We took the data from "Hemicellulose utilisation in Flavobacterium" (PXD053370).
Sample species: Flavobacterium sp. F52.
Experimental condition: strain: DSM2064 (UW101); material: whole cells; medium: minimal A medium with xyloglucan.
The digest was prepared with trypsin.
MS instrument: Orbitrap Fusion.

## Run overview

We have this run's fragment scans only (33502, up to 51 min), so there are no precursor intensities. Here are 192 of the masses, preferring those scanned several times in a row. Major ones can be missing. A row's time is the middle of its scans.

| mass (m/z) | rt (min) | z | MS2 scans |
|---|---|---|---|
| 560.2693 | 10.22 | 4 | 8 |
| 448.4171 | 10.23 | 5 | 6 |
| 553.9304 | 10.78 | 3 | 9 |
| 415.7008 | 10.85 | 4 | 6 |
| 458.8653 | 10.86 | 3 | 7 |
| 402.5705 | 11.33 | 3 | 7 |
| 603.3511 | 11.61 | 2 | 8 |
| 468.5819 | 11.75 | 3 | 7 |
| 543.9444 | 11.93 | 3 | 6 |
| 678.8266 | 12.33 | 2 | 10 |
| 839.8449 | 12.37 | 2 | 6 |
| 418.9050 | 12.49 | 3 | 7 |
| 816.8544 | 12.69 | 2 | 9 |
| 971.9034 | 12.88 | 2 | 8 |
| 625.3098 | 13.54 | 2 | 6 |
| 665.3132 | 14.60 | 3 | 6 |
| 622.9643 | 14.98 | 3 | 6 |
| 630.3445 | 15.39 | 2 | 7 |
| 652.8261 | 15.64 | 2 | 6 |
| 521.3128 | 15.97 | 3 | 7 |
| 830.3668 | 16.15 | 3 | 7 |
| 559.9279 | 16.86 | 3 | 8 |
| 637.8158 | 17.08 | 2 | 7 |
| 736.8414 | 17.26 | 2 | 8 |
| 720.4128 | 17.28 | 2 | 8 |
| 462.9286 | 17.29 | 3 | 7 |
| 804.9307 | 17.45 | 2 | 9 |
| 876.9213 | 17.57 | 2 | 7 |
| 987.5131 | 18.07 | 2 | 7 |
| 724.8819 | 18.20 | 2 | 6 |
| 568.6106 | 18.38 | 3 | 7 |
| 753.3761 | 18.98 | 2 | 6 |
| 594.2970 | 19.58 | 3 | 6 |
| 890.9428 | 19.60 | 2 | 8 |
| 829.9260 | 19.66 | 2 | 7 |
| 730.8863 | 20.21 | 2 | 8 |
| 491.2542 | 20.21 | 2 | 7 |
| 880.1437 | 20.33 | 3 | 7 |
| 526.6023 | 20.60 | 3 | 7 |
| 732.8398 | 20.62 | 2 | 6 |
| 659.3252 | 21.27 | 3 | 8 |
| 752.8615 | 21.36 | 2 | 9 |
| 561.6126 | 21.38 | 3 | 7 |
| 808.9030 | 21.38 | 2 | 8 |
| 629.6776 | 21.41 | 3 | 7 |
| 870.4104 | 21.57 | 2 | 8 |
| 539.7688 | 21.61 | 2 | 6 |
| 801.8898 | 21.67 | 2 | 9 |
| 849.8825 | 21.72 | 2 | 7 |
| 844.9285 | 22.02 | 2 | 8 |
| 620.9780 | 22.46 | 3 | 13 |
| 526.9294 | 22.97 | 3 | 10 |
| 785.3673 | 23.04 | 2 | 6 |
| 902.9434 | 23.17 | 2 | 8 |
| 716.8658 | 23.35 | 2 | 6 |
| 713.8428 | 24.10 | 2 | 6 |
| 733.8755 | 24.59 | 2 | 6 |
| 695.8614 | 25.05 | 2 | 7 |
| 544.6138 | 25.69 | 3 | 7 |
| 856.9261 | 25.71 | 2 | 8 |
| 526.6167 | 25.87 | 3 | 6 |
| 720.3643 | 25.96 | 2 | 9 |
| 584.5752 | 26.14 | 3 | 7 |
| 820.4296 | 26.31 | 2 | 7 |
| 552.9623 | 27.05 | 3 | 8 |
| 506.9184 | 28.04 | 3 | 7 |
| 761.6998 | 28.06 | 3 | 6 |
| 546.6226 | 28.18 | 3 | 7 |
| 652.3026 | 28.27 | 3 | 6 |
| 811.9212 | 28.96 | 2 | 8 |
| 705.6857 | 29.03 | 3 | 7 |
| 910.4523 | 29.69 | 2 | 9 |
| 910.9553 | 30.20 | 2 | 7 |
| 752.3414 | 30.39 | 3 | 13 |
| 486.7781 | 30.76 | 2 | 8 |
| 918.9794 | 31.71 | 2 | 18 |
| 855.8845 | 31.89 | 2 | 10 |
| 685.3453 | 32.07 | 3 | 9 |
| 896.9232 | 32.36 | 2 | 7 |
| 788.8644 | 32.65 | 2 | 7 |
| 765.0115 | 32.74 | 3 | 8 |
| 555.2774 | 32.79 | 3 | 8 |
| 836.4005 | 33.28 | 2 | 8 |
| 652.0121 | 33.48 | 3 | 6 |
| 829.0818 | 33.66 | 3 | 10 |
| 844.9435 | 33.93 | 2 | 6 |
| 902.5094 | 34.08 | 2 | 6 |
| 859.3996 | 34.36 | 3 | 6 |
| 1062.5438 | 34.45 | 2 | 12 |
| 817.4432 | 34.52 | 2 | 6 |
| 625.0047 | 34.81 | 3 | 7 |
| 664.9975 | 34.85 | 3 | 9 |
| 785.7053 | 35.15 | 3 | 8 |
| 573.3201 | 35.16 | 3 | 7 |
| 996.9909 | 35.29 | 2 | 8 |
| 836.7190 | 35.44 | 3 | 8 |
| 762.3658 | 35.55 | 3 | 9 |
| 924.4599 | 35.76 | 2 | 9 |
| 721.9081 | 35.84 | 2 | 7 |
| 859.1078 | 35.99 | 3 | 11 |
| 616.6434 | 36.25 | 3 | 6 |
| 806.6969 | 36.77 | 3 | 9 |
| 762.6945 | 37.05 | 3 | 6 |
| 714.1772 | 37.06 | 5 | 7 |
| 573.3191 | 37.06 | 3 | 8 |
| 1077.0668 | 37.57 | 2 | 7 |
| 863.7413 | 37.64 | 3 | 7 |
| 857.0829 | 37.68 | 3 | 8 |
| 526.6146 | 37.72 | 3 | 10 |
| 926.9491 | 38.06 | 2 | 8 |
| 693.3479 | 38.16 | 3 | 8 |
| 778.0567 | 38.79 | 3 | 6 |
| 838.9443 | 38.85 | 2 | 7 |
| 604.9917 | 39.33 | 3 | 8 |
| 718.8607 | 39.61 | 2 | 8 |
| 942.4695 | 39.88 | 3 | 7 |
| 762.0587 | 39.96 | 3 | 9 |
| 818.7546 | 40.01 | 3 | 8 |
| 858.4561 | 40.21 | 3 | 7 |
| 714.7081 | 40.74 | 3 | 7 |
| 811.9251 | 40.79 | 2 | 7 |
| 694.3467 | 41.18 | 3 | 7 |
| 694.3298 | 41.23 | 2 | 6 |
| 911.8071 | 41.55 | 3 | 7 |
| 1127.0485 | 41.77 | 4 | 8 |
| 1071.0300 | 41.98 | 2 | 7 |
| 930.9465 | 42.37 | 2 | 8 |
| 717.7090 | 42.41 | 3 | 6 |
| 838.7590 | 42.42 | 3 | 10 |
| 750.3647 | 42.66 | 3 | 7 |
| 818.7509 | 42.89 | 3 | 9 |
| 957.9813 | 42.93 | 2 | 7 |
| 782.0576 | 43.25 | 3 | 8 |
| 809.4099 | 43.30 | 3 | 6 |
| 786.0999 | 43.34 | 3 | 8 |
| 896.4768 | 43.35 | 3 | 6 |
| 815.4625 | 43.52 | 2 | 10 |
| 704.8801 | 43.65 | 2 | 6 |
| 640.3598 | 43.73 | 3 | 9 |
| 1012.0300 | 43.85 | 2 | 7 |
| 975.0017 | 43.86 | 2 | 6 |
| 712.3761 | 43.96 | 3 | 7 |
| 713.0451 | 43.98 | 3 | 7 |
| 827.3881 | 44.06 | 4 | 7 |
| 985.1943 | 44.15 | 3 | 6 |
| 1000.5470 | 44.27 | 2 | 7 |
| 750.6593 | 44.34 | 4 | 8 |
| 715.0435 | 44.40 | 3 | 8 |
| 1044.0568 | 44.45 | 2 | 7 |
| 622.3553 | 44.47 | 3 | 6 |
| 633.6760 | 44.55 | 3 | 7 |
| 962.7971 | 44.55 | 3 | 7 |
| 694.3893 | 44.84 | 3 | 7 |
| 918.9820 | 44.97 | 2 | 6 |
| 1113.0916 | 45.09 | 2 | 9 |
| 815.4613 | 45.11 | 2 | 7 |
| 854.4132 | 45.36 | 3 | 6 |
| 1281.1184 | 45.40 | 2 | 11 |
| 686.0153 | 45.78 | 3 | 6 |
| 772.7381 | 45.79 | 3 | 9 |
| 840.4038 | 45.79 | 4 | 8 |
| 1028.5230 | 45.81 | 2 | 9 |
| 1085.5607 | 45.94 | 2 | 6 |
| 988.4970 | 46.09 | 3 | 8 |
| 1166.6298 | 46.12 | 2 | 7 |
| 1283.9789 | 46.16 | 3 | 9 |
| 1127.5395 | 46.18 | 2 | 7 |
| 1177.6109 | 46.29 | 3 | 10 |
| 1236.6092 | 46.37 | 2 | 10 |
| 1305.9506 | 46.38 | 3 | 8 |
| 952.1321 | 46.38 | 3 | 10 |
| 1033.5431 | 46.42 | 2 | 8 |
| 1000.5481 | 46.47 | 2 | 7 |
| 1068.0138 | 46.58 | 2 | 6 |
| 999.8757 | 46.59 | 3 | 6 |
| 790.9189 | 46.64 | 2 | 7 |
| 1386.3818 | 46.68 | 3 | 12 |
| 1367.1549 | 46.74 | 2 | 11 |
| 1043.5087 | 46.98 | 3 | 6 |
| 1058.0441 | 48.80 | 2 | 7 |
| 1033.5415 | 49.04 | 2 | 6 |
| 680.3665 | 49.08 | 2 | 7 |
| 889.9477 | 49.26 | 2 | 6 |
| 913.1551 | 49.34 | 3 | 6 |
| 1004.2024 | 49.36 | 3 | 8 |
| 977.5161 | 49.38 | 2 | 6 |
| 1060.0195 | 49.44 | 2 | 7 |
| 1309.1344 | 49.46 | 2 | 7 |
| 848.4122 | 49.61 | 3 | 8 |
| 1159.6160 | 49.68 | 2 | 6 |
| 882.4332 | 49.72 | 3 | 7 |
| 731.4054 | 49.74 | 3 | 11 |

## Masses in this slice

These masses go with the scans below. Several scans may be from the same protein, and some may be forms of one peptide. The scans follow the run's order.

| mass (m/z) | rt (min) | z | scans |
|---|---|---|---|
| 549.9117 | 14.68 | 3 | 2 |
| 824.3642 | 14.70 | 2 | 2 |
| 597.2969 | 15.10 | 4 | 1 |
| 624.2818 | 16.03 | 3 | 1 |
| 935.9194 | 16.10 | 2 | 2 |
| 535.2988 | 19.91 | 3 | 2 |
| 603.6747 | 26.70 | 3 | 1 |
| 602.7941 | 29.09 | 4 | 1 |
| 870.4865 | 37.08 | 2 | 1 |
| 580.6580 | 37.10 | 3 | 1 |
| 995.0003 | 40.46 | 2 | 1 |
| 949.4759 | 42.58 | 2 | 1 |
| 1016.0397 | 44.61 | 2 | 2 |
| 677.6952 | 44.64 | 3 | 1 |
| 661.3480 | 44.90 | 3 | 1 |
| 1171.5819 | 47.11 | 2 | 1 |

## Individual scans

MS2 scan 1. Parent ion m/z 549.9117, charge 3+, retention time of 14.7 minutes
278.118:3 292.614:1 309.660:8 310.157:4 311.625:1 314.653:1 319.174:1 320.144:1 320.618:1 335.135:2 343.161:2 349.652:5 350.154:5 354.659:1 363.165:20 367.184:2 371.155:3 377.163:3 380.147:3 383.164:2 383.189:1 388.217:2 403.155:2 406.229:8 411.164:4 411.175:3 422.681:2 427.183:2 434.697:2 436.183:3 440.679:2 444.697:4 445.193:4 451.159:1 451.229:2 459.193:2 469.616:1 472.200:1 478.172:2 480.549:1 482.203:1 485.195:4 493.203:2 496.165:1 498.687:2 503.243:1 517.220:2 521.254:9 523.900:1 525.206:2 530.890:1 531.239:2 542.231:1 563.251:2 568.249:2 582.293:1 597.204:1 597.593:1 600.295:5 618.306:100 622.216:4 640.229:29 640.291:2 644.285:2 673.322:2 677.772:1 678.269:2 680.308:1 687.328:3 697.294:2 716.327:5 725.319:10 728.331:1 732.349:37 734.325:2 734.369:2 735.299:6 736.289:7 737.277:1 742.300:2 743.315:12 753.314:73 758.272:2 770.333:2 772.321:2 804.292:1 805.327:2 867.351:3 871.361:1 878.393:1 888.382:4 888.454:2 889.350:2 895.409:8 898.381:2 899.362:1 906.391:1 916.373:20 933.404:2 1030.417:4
Proposed peptide: GSEHNDLYNPDGTTK (99%)
Peak assignments: y(4) at 406.229 | y(5) at 521.254 | y(6) at 618.306 | y(6)++ at 309.660 | y(7) at 732.349 | y(8) at 895.409 | b(4) at 411.164 | b(5) at 525.206 | b(6) at 640.229 | b(6)++ at 320.618 | b(7) at 753.314 | b(7)++ at 377.163 | b(8) at 916.373 | b(9) at 1030.417 | y(4)-H2O at 388.217 | y(5)-H2O at 503.243 | y(6)-H2O at 600.295 | y(8)-NH3 at 878.393 | b(6)-H2O at 622.216 | b(7)-H2O at 735.299 | b(7)-NH3 at 736.289 | b(8)-NH3 at 899.362 | b(14)-H2O++ at 742.300 | a(4) at 383.164 | a(7) at 725.319 | a(8) at 888.382 | NDL internal at 343.161 | PDGT internal at 371.155 | PDGTT internal at 472.200

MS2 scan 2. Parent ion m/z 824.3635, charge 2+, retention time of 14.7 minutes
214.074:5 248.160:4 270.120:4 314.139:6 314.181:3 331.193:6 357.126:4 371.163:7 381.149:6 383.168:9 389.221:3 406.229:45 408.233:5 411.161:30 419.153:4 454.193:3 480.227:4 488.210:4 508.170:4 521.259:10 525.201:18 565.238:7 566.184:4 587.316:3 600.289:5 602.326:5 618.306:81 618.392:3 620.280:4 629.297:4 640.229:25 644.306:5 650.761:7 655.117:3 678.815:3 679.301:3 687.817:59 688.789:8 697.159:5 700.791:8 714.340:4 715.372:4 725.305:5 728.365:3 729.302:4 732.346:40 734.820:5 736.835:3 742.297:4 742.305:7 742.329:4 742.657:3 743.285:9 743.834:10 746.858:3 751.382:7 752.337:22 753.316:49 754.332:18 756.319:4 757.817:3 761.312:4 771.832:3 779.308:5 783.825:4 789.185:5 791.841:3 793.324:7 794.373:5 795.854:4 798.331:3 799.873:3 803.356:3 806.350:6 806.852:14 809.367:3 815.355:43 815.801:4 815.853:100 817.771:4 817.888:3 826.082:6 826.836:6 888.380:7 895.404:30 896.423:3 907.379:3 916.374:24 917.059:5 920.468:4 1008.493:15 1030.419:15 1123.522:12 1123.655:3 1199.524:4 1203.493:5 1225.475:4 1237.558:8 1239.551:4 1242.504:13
The same neutral mass as scan 1, in a different charge state and at about the same time. The peaks in common include that scan's b(7), b(8), b(9), y(4), y(5), y(6), y(7) and y(8).
Proposed peptide: GSEHNDLYNPDGTTK (99%)
Peak assignments: y(2) at 248.160 | y(4) at 406.229 | y(5) at 521.259 | y(6) at 618.306 | y(7) at 732.346 | y(8) at 895.404 | y(9) at 1008.493 | y(10) at 1123.522 | y(11) at 1237.558 | y(12)++ at 687.817 | y(13)++ at 752.337 | y(14)++ at 795.854 | b(4) at 411.161 | b(5) at 525.201 | b(6) at 640.229 | b(7) at 753.316 | b(8) at 916.374 | b(9) at 1030.419 | b(11) at 1242.504 | b(13)++ at 700.791 | y(3)-H2O at 331.193 | y(6)-H2O at 600.289 | y(7)-H2O at 714.340 | y(12)-H2O++ at 678.815 | y(12)-NH3++ at 679.301 | y(13)-NH3++ at 743.834 | b(5)-NH3 at 508.170 | b(11)-NH3 at 1225.475 | b(14)-H2O++ at 742.305 | a(4) at 383.168 | a(8) at 888.380 | precursor-H2O++ at 815.355 | precursor-NH3++ at 815.853 | EHN internal at 381.149

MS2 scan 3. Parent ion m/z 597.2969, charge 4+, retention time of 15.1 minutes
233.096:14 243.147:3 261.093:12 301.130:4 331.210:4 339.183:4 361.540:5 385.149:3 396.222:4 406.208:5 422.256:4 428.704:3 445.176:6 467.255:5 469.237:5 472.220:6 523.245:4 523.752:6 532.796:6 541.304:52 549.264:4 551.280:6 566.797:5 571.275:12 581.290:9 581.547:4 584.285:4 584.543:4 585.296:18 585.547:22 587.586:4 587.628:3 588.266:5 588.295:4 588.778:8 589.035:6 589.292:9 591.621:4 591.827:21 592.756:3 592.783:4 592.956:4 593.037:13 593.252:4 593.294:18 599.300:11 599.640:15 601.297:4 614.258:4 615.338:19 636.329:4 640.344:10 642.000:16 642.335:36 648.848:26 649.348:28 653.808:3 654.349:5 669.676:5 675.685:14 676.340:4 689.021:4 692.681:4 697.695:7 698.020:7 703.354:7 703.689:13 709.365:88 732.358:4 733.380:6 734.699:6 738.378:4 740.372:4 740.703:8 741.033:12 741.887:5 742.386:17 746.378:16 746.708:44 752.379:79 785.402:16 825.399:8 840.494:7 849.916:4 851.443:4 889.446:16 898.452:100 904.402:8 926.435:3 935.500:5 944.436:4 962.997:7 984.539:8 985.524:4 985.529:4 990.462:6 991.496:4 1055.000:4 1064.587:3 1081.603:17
Proposed peptide: METTKPESWNTPSGPKPENKK (99%)
Peak assignments: y(5) at 615.338 | y(7) at 840.494 | y(9) at 984.539 | y(10) at 1081.603 | y(10)++ at 541.304 | y(11)++ at 591.827 | y(12)++ at 648.848 | y(13)++ at 741.887 | y(14)++ at 785.402 | y(15)++ at 849.916 | y(16)++ at 898.452 | y(16)+++ at 599.300 | y(17)+++ at 642.000 | y(18)+++ at 675.685 | y(19)+++ at 709.365 | y(20)+++ at 752.379 | b(2) at 261.093 | b(8) at 904.402 | y(10)-NH3 at 1064.587 | y(10)-NH3++ at 532.796 | y(12)-NH3++ at 640.344 | y(13)-NH3++ at 733.380 | y(16)-H2O++ at 889.446 | b(4)-H2O at 445.176 | b(17)-NH3++ at 926.435 | b(18)-H2O++ at 990.462 | a(2) at 233.096 | precursor-NH3++++ at 593.037 | NK internal at 243.147 | WN internal at 301.130 | KPEN internal at 469.237 | PESWN internal at 614.258 | y(16)+++ iso1 at 599.640 | y(17)+++ iso1 at 642.335 | y(12)++ iso1 at 649.348

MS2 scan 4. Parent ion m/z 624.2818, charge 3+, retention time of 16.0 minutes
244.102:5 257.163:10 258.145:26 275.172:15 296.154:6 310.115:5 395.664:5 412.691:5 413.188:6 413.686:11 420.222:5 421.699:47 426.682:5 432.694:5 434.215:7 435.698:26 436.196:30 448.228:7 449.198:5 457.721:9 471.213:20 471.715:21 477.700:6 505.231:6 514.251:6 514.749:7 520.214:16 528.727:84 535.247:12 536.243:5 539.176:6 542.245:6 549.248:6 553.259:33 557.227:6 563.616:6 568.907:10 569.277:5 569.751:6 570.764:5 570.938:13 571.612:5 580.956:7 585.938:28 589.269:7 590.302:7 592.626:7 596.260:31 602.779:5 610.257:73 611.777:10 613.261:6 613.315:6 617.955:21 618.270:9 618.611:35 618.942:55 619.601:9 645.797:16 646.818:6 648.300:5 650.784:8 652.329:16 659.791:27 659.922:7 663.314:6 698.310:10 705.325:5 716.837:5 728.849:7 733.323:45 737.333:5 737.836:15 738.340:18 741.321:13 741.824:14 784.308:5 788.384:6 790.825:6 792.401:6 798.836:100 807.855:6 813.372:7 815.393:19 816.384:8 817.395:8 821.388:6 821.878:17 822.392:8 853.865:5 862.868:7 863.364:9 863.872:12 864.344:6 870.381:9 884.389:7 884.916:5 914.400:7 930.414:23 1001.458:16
Proposed peptide: DNYRPSHADYVYDQK (99%)
Peak assignments: y(2) at 275.172 | y(4) at 553.259 | y(5) at 652.329 | y(6) at 815.393 | y(7) at 930.414 | y(8) at 1001.458 | y(13)++ at 821.388 | y(14)+++ at 585.938 | b(6) at 733.323 | b(7) at 870.381 | b(7)++ at 435.698 | b(8)++ at 471.213 | b(9)++ at 528.727 | b(10)++ at 610.257 | b(11)++ at 659.791 | b(12)++ at 741.321 | b(13)++ at 798.836 | b(14)++ at 862.868 | y(2)-NH3 at 258.145 | y(4)-H2O at 535.247 | b(9)-NH3++ at 520.214 | b(11)-H2O++ at 650.784 | b(14)-H2O++ at 853.865 | a(6) at 705.325 | precursor-H2O+++ at 618.270 | precursor-NH3+++ at 618.611 | NYR internal at 434.215 | ADYV internal at 449.198 | b(8)++ iso1 at 471.715 | precursor-NH3+++ iso1 at 618.942 | b(12)++ iso1 at 741.824 | b(14)++ iso1 at 863.364 | b(14)++ iso2 at 863.872

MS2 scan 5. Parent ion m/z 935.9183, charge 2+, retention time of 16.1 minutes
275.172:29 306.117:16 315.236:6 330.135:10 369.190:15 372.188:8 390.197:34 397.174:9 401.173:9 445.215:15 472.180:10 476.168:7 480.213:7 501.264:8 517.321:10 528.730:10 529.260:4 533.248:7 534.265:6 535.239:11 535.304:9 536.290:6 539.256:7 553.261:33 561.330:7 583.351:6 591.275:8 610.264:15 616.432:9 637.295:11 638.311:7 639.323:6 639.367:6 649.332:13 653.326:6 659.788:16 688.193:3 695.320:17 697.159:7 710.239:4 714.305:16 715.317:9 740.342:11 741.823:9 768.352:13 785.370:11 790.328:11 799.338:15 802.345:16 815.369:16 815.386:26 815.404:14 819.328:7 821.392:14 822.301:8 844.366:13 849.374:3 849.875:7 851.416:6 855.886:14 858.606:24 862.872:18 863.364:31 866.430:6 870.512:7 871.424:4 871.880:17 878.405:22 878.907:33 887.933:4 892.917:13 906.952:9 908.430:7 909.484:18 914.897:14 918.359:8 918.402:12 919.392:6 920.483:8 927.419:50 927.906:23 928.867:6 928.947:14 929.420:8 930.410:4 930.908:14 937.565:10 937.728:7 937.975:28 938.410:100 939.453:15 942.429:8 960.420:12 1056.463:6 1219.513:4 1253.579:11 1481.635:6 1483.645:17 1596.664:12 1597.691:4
The same neutral mass as scan 4, in a different charge state and at about the same time. Recurring here: that scan's b(10)++, b(11)++, b(14)++, y(2), y(4), y(6), y(7) and y(13)++.
Proposed peptide: DNYRPSHADYVYDQK (99%)
Peak assignments: y(2) at 275.172 | y(3) at 390.197 | y(4) at 553.261 | y(6) at 815.386 | y(7) at 930.410 | y(13)++ at 821.392 | y(14)++ at 878.405 | b(9) at 1056.463 | b(9)++ at 528.730 | b(10) at 1219.513 | b(10)++ at 610.264 | b(11)++ at 659.788 | b(12) at 1481.635 | b(13) at 1596.664 | b(14)++ at 862.872 | y(3)-H2O at 372.188 | b(6)-H2O at 715.317 | b(13)-NH3++ at 790.328 | precursor-NH3++ at 927.419 | y(14)++ iso1 at 878.907

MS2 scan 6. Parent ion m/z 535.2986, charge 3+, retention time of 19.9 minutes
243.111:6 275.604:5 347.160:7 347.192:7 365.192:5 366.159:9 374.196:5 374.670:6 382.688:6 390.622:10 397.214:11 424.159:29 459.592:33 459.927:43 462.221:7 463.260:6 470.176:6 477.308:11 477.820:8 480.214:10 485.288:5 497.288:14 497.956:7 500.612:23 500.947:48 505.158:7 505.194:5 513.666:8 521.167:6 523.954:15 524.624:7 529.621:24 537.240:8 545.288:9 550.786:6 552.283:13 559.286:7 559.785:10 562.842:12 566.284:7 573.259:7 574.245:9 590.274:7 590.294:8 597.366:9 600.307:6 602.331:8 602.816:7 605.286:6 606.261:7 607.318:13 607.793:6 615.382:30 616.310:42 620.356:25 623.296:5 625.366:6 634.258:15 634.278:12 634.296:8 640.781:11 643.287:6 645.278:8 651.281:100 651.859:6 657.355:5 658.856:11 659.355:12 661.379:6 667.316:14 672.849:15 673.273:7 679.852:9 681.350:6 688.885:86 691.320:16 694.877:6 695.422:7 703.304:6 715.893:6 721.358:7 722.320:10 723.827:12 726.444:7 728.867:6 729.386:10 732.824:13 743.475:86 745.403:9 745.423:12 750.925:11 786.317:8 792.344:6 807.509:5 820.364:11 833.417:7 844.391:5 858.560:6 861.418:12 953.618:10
Proposed peptide: NLHDGNPIKNQLIK (99%)
Peak assignments: y(5) at 615.382 | y(6) at 743.475 | y(8) at 953.618 | y(8)++ at 477.308 | y(10)++ at 562.842 | y(11)++ at 620.356 | y(12)++ at 688.885 | y(12)+++ at 459.592 | y(13)++ at 745.423 | y(13)+++ at 497.288 | b(3) at 365.192 | b(4) at 480.214 | b(5) at 537.240 | b(6) at 651.281 | b(7)++ at 374.670 | b(8) at 861.418 | b(10)++ at 552.283 | b(11)++ at 616.310 | b(12)++ at 672.849 | b(13)++ at 729.386 | y(6)-NH3 at 726.444 | b(6)-NH3 at 634.258 | b(7)-NH3++ at 366.159 | b(8)-NH3 at 844.391 | b(11)-NH3++ at 607.793 | precursor-NH3+++ at 529.621 | HDGN internal at 424.159 | y(12)+++ iso1 at 459.927

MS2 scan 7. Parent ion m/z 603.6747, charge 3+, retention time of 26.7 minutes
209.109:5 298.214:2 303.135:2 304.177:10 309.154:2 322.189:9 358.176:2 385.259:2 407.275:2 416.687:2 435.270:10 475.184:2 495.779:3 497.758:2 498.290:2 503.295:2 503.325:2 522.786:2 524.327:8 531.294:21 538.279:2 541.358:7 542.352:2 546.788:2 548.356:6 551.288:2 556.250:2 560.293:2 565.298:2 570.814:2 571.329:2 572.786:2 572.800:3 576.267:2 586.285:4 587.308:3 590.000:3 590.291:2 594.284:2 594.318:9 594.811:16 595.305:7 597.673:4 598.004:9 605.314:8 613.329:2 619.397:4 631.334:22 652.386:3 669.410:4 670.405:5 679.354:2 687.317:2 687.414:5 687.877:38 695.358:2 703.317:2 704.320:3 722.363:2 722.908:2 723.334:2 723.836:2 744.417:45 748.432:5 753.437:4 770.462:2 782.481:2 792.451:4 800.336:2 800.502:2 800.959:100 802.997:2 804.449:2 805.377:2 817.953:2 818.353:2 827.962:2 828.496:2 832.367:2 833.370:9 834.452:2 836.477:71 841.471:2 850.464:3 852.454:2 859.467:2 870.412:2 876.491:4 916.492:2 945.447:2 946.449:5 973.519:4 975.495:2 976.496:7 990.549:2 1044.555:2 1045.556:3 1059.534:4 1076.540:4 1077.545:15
Proposed peptide: HALLLAEAGYTQPIRR (99%)
Peak assignments: y(4) at 541.358 | y(5) at 669.410 | y(6) at 770.462 | y(8) at 990.549 | y(8)++ at 495.779 | y(9)++ at 531.294 | y(11)++ at 631.334 | y(12)++ at 687.877 | y(13)++ at 744.417 | y(14)++ at 800.959 | y(15)++ at 836.477 | b(3) at 322.189 | b(4) at 435.270 | b(5) at 548.356 | b(6) at 619.397 | b(7) at 748.432 | b(9) at 876.491 | b(15)++ at 817.953 | y(4)-NH3 at 524.327 | y(5)-NH3 at 652.386 | y(6)-NH3 at 753.437 | y(7)-NH3 at 916.492 | y(8)-NH3 at 973.519 | y(9)-NH3 at 1044.555 | y(9)-NH3++ at 522.786 | y(10)-NH3++ at 587.308 | y(14)-NH3++ at 792.451 | y(15)-NH3++ at 827.962 | b(3)-H2O at 304.177 | a(4) at 407.275 | precursor-H2O+++ at 597.673 | precursor-NH3+++ at 598.004 | ALL internal at 298.214

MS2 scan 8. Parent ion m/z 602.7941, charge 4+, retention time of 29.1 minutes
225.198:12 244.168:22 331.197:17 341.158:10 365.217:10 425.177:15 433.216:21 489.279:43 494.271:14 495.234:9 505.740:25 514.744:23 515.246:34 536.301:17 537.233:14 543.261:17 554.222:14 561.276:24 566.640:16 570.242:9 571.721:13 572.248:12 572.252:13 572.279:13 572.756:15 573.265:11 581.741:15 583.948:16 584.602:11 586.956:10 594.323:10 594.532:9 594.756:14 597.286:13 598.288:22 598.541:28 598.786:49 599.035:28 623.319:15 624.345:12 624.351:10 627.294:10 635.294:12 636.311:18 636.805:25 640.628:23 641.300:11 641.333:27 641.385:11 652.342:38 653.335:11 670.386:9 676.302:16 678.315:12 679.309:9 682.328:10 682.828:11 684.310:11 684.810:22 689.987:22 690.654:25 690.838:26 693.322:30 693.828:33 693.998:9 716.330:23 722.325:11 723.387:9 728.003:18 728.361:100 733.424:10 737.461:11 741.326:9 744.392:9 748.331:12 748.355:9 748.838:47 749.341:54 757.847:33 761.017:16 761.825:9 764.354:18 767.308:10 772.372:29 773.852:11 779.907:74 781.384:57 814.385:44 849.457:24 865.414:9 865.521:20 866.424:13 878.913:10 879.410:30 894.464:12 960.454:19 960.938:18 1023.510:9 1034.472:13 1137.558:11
Proposed peptide: KVNFYEIENKDYHSFYSPK (99%)
Peak assignments: y(2) at 244.168 | y(3) at 331.197 | y(5) at 641.333 | y(6) at 728.361 | y(7) at 865.414 | y(7)++ at 433.216 | y(8)++ at 514.744 | y(9)++ at 572.252 | y(10)++ at 636.311 | y(11)++ at 693.322 | y(12)++ at 757.847 | y(13)++ at 814.385 | y(13)+++ at 543.261 | y(14)++ at 878.913 | y(15)++ at 960.454 | y(15)+++ at 640.628 | b(4) at 489.279 | b(5) at 652.342 | b(6) at 781.384 | b(7) at 894.464 | b(8) at 1023.510 | b(9) at 1137.558 | b(11)++ at 690.838 | b(12)++ at 772.372 | b(12)+++ at 515.246 | b(17)+++ at 722.325 | y(5)-H2O at 623.319 | y(8)-H2O++ at 505.740 | y(10)-H2O++ at 627.294 | y(11)-H2O++ at 684.310 | y(11)-NH3++ at 684.810 | y(12)-H2O++ at 748.838 | y(12)-NH3++ at 749.341 | b(6)-NH3 at 764.354 | b(11)-NH3++ at 682.328 | a(5) at 624.345 | precursor-H2O++++ at 598.288 | precursor-NH3++++ at 598.541 | NFYE internal at 554.222 | y(9)++ iso1 at 572.756 | b(11)-NH3++ iso1 at 682.828 | y(11)++ iso1 at 693.828

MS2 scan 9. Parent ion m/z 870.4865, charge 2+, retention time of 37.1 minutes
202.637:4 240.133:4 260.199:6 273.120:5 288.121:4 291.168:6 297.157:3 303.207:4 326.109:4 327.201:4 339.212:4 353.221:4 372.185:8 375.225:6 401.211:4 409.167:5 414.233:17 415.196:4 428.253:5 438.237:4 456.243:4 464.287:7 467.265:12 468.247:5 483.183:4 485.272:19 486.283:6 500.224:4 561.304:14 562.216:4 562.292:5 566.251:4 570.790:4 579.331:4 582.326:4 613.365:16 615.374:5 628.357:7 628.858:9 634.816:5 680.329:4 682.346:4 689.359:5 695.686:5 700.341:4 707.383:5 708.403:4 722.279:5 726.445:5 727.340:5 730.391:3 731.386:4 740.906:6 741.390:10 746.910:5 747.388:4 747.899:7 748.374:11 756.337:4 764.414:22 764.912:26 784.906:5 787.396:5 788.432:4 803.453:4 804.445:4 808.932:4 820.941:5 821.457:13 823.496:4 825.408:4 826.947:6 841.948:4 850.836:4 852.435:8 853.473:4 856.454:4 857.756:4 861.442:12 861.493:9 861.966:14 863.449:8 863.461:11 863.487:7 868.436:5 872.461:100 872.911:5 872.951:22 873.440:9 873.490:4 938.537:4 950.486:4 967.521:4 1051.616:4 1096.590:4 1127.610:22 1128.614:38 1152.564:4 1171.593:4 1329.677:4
Proposed peptide: VLNSAKPLDLQWDLK (99%)
Peak assignments: y(2) at 260.199 | y(3) at 375.225 | y(4) at 561.304 | y(5) at 689.359 | y(9) at 1127.610 | y(10)++ at 628.357 | y(12)++ at 707.383 | y(13)++ at 764.414 | y(14)++ at 820.941 | b(3) at 327.201 | b(4) at 414.233 | b(5) at 485.272 | b(6) at 613.365 | b(8) at 823.496 | b(9) at 938.537 | b(10) at 1051.616 | b(13)++ at 740.906 | b(5)-H2O at 467.265 | b(5)-NH3 at 468.247 | b(14)-H2O++ at 788.432 | precursor-H2O++ at 861.493 | precursor-NH3++ at 861.966 | NSA internal at 273.120 | WDL internal at 415.196 | y(10)++ iso1 at 628.858 | y(13)++ iso1 at 764.912

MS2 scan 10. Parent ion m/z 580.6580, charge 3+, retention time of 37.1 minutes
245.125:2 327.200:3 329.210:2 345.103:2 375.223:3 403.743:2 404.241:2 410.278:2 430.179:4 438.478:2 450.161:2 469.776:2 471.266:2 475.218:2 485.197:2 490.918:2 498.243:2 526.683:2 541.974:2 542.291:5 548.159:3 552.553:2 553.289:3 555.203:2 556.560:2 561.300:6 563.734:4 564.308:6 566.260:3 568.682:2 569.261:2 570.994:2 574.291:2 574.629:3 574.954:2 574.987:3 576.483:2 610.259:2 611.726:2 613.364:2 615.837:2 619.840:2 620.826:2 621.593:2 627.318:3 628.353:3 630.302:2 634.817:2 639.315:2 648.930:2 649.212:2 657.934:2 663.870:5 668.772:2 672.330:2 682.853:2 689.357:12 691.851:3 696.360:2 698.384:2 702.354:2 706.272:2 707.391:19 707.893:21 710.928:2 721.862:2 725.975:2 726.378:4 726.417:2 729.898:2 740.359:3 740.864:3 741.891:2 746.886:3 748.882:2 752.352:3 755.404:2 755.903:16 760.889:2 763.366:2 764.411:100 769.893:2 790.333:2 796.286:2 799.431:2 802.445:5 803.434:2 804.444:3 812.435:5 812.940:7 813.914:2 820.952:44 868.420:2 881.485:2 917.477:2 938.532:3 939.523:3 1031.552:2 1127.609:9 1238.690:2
Same neutral mass as scan 9, at another charge and at about the same time. Recurring here: that scan's y(3), y(4), y(5), y(9), y(10)++, y(12)++, y(13)++ and y(14)++.
Proposed peptide: VLNSAKPLDLQWDLK (99%)
Peak assignments: y(3) at 375.223 | y(4) at 561.300 | y(5) at 689.357 | y(6) at 802.445 | y(7) at 917.477 | y(9) at 1127.609 | y(9)++ at 564.308 | y(10)++ at 628.353 | y(11)++ at 663.870 | y(12)++ at 707.391 | y(13)++ at 764.411 | y(14)++ at 820.952 | b(3) at 327.200 | b(6) at 613.364 | b(9) at 938.532 | b(9)++ at 469.776 | y(5)-NH3 at 672.330 | y(10)-NH3 at 1238.690 | y(10)-NH3++ at 619.840 | y(12)-H2O++ at 698.384 | y(13)-H2O++ at 755.404 | y(13)-NH3++ at 755.903 | y(14)-NH3++ at 812.435 | b(8)-NH3++ at 403.743 | precursor-NH3+++ at 574.987 | AKPL internal at 410.278 | y(12)++ iso1 at 707.893 | y(14)-NH3++ iso1 at 812.940

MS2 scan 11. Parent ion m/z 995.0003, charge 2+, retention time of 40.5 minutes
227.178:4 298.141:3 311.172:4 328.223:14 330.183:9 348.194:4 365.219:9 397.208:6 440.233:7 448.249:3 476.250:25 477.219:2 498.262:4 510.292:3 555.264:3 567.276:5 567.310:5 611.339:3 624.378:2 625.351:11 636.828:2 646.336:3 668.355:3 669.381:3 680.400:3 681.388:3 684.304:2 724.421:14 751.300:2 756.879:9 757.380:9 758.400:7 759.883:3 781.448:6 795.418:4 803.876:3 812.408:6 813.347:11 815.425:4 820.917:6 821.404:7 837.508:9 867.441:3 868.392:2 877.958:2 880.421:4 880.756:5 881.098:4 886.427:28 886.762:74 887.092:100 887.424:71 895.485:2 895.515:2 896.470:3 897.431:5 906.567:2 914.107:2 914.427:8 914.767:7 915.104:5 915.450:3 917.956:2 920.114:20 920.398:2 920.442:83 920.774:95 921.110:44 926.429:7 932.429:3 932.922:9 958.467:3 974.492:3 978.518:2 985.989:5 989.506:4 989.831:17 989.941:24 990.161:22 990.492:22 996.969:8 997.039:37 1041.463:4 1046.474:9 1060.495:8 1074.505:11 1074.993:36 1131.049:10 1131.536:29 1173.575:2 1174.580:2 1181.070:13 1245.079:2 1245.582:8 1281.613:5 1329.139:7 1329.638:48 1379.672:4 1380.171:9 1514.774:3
Proposed peptide: no reliable match
Some peaks fit a peptide that may have been co-isolated: FSIQPELLYTTQGAEYK [z=2] - b(3) at 348.194 | b(4) at 476.250 | y(5) at 567.276 | b(7) at 815.425 | y(8) at 897.431 | y(9) at 1060.495 | y(10) at 1173.575

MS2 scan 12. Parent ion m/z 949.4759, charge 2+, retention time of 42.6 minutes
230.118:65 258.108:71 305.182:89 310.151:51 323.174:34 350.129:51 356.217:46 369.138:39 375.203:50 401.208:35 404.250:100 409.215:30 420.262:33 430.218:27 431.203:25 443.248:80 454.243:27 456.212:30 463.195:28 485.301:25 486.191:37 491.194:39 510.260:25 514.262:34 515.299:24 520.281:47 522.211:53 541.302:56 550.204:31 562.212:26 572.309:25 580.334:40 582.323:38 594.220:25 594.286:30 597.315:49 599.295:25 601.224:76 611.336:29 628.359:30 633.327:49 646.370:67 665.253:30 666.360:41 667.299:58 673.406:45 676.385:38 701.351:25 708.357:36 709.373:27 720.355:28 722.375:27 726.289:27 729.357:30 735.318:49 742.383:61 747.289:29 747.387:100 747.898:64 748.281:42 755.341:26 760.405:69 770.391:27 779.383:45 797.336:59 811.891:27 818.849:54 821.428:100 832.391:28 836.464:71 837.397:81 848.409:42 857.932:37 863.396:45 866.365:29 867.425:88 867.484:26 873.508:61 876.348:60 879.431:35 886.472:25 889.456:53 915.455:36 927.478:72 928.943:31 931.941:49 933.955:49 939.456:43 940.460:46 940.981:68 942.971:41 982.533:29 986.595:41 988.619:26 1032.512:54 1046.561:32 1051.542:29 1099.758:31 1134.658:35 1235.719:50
Proposed peptide: EQEYNTFLLNELVSAK (99%)
Peak assignments: y(3) at 305.182 | y(4) at 404.250 | y(6) at 646.370 | y(7) at 760.405 | y(8) at 873.508 | y(9) at 986.595 | b(2) at 258.108 | b(4) at 550.204 | y(6)-H2O at 628.359 | y(12)-NH3++ at 666.360 | y(13)-NH3++ at 747.898 | b(3)-H2O at 369.138 | b(6)-H2O at 747.289 | b(6)-NH3 at 748.281 | precursor-H2O++ at 940.460 | precursor-NH3++ at 940.981

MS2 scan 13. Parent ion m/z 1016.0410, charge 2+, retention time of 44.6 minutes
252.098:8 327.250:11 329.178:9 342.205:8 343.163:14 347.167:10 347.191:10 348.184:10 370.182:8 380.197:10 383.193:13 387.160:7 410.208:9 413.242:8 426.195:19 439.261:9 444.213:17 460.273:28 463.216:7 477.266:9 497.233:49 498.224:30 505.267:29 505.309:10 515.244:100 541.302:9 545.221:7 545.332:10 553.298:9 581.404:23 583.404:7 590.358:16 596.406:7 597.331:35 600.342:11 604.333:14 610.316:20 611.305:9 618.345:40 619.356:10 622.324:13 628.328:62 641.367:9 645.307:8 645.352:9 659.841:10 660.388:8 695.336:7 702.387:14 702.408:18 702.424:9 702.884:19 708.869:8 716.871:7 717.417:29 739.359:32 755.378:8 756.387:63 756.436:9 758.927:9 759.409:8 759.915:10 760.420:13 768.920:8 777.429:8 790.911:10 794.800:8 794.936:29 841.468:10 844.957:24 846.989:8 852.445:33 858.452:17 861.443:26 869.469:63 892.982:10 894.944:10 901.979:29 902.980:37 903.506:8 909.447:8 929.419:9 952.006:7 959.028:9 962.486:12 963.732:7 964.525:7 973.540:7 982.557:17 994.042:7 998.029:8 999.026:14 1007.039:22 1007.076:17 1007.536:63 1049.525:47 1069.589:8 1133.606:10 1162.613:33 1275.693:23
Proposed peptide: DLNTALQIISTTYHLEAK (99%)
Peak assignments: y(3) at 347.191 | y(4) at 460.273 | y(5) at 597.331 | y(7) at 861.443 | y(8) at 962.486 | y(9) at 1049.525 | y(10) at 1162.613 | y(11) at 1275.693 | y(12)++ at 702.387 | y(13)++ at 758.927 | y(15)++ at 844.957 | y(16)++ at 901.979 | b(3) at 343.163 | b(4) at 444.213 | b(5) at 515.244 | b(6) at 628.328 | b(7) at 756.387 | b(8) at 869.469 | b(9) at 982.557 | b(10) at 1069.589 | y(3)-H2O at 329.178 | y(16)-H2O++ at 892.982 | b(4)-H2O at 426.195 | b(5)-H2O at 497.233 | b(5)-NH3 at 498.224 | b(6)-H2O at 610.316 | b(6)-NH3 at 611.305 | b(7)-NH3 at 739.359 | b(8)-NH3 at 852.445 | precursor-H2O++ at 1007.039 | precursor-NH3++ at 1007.536 | y(12)++ iso1 at 702.884

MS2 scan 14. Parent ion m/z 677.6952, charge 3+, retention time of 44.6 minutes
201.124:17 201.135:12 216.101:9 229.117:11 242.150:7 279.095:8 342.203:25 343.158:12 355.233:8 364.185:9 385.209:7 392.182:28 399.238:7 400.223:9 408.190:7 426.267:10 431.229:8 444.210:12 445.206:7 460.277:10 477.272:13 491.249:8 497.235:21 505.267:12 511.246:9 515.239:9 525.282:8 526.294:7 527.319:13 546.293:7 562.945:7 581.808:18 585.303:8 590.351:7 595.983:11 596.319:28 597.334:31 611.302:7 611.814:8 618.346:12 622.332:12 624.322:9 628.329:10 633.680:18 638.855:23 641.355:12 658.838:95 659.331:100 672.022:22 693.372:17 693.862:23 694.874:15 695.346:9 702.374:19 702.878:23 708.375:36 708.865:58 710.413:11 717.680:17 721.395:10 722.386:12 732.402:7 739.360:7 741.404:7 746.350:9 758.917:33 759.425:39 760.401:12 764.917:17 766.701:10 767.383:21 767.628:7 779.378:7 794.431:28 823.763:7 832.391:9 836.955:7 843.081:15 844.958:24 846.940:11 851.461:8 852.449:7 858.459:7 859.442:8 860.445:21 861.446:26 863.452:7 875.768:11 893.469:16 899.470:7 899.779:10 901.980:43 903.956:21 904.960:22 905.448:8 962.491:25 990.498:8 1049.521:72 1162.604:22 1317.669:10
The same neutral mass as scan 13, at another charge and at about the same time. The peaks in common include scan 13's y(7), y(8), y(9), y(10), y(12)++, y(13)++, y(15)++ and y(16)++.
Proposed peptide: DLNTALQIISTTYHLEAK (99%)
Peak assignments: y(4) at 460.277 | y(5) at 597.334 | y(6) at 760.401 | y(7) at 861.446 | y(7)++ at 431.229 | y(8) at 962.491 | y(9) at 1049.521 | y(10) at 1162.604 | y(10)++ at 581.808 | y(12)++ at 702.374 | y(13)++ at 758.917 | y(14)++ at 794.431 | y(15)++ at 844.958 | y(16)++ at 901.980 | b(2) at 229.117 | b(3) at 343.158 | b(4) at 444.210 | b(5) at 515.239 | b(6) at 628.329 | y(12)-H2O++ at 693.372 | y(12)-NH3++ at 693.862 | y(16)-NH3++ at 893.469 | b(5)-H2O at 497.235 | b(6)-NH3 at 611.302 | b(7)-NH3 at 739.360 | b(8)-H2O at 851.461 | b(8)-NH3 at 852.449 | a(2) at 201.124 | precursor-NH3+++ at 672.022 | LQI internal at 355.233 | ALQI internal at 426.267 | y(12)++ iso1 at 702.878 | y(13)++ iso1 at 759.425
Probable co-eluting peptide: LLDYIVPDFVHVLYNGR [z=3] - b(3) at 342.203 | b(4) at 505.267 | b(5) at 618.346 | y(5) at 622.332 | y(6) at 721.395 | y(7) at 858.459

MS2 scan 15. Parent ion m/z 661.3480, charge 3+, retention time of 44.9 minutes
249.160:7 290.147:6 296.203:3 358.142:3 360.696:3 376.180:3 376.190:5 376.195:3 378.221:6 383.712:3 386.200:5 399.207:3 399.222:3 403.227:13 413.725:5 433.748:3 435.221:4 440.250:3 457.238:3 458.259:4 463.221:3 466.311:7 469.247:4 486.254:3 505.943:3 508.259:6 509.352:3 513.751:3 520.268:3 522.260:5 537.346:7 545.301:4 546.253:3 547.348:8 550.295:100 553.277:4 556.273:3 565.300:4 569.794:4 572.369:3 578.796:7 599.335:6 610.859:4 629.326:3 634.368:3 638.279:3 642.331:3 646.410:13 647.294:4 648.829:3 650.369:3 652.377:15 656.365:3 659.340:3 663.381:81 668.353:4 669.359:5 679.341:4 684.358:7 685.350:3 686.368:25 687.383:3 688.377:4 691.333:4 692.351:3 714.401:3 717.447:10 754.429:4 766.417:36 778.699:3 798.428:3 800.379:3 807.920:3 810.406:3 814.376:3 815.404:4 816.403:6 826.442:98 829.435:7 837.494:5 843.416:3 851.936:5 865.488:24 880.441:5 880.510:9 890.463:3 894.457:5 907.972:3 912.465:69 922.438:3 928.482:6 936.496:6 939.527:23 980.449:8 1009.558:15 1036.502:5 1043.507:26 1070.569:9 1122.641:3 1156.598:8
Proposed peptide: DIKLESPEMLYLFLDR (99%)
Peak assignments: y(2) at 290.147 | y(3) at 403.227 | y(4) at 550.295 | y(5) at 663.381 | y(6) at 826.442 | y(6)++ at 413.725 | y(7) at 939.527 | y(8) at 1070.569 | y(10)++ at 648.829 | y(11)++ at 692.351 | b(5) at 599.335 | b(6) at 686.368 | b(8) at 912.465 | b(9) at 1043.507 | b(9)++ at 522.260 | b(10) at 1156.598 | b(10)++ at 578.796 | y(3)-NH3 at 386.200 | b(6)-H2O at 668.353 | b(8)-H2O at 894.457 | b(9)-NH3++ at 513.751 | b(10)-H2O++ at 569.794 | PEM internal at 358.142 | KLES internal at 458.259

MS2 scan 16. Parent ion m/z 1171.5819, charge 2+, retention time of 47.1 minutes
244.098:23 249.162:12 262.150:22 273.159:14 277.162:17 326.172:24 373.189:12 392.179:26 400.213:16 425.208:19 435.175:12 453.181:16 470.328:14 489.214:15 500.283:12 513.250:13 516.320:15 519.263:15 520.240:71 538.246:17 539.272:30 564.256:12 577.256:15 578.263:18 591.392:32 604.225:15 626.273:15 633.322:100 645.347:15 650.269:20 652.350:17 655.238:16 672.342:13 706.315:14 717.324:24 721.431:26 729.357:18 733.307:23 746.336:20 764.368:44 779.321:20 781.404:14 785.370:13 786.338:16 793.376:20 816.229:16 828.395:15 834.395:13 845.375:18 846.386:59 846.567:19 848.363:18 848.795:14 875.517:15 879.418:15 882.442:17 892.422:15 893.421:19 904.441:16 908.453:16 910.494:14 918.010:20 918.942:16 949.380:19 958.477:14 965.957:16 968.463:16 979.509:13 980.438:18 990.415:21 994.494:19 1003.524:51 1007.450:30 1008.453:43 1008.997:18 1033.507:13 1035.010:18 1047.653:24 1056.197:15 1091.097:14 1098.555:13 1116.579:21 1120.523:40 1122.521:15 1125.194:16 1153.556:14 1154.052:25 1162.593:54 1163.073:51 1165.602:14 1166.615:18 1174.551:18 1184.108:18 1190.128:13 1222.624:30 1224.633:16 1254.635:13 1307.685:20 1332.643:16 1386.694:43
Proposed peptide: YIDQIMQDLPEEFEFAILK (99%)
Peak assignments: y(5) at 591.392 | y(10) at 1222.624 | y(17)++ at 1033.507 | b(3) at 392.179 | b(4) at 520.240 | b(5) at 633.322 | b(6) at 764.368 | b(7) at 892.422 | b(8) at 1007.450 | b(9) at 1120.523 | y(8)-NH3 at 979.509 | y(13)-NH3++ at 781.404 | b(8)-NH3 at 990.415 | a(2) at 249.162 | precursor-H2O++ at 1162.593 | precursor-NH3++ at 1163.073 | DLP internal at 326.172 | QIM internal at 373.189 | PEEFEF internal at 779.321

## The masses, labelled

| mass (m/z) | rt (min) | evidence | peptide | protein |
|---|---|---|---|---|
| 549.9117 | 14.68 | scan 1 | GSEHNDLYNPDGTTK | aroC |
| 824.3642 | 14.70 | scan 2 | GSEHNDLYNPDGTTK | aroC |
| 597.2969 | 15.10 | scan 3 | METTKPESWNTPSGPKPENKK | - |
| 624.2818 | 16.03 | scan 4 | DNYRPSHADYVYDQK | aroC |
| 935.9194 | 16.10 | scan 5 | DNYRPSHADYVYDQK | aroC |
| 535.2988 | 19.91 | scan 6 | NLHDGNPIKNQLIK | - |
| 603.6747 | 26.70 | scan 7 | HALLLAEAGYTQPIRR | - |
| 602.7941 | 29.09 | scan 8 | KVNFYEIENKDYHSFYSPK | - |
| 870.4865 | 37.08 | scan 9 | VLNSAKPLDLQWDLK | - |
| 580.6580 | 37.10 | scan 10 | VLNSAKPLDLQWDLK | - |
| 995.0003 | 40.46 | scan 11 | unknown | - |
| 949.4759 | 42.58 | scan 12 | EQEYNTFLLNELVSAK | - |
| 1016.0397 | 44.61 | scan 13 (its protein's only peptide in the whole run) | DLNTALQIISTTYHLEAK | Fec operon regulator FecR (A0AAC9D5D6) (rests on one peptide) |
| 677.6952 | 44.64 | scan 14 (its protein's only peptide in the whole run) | DLNTALQIISTTYHLEAK | Fec operon regulator FecR (A0AAC9D5D6) (rests on one peptide) |
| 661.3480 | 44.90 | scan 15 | DIKLESPEMLYLFLDR | - |
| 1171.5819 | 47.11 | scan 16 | YIDQIMQDLPEEFEFAILK | - |

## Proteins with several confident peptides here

- Scans 1, 2, 4 and 5: 2 peptides of Chorismate synthase (aroC, A0AAC9D1L3, Flavobacterium anhuiense). These scans cover residues 100-114 and 257-271 of its 352 residues.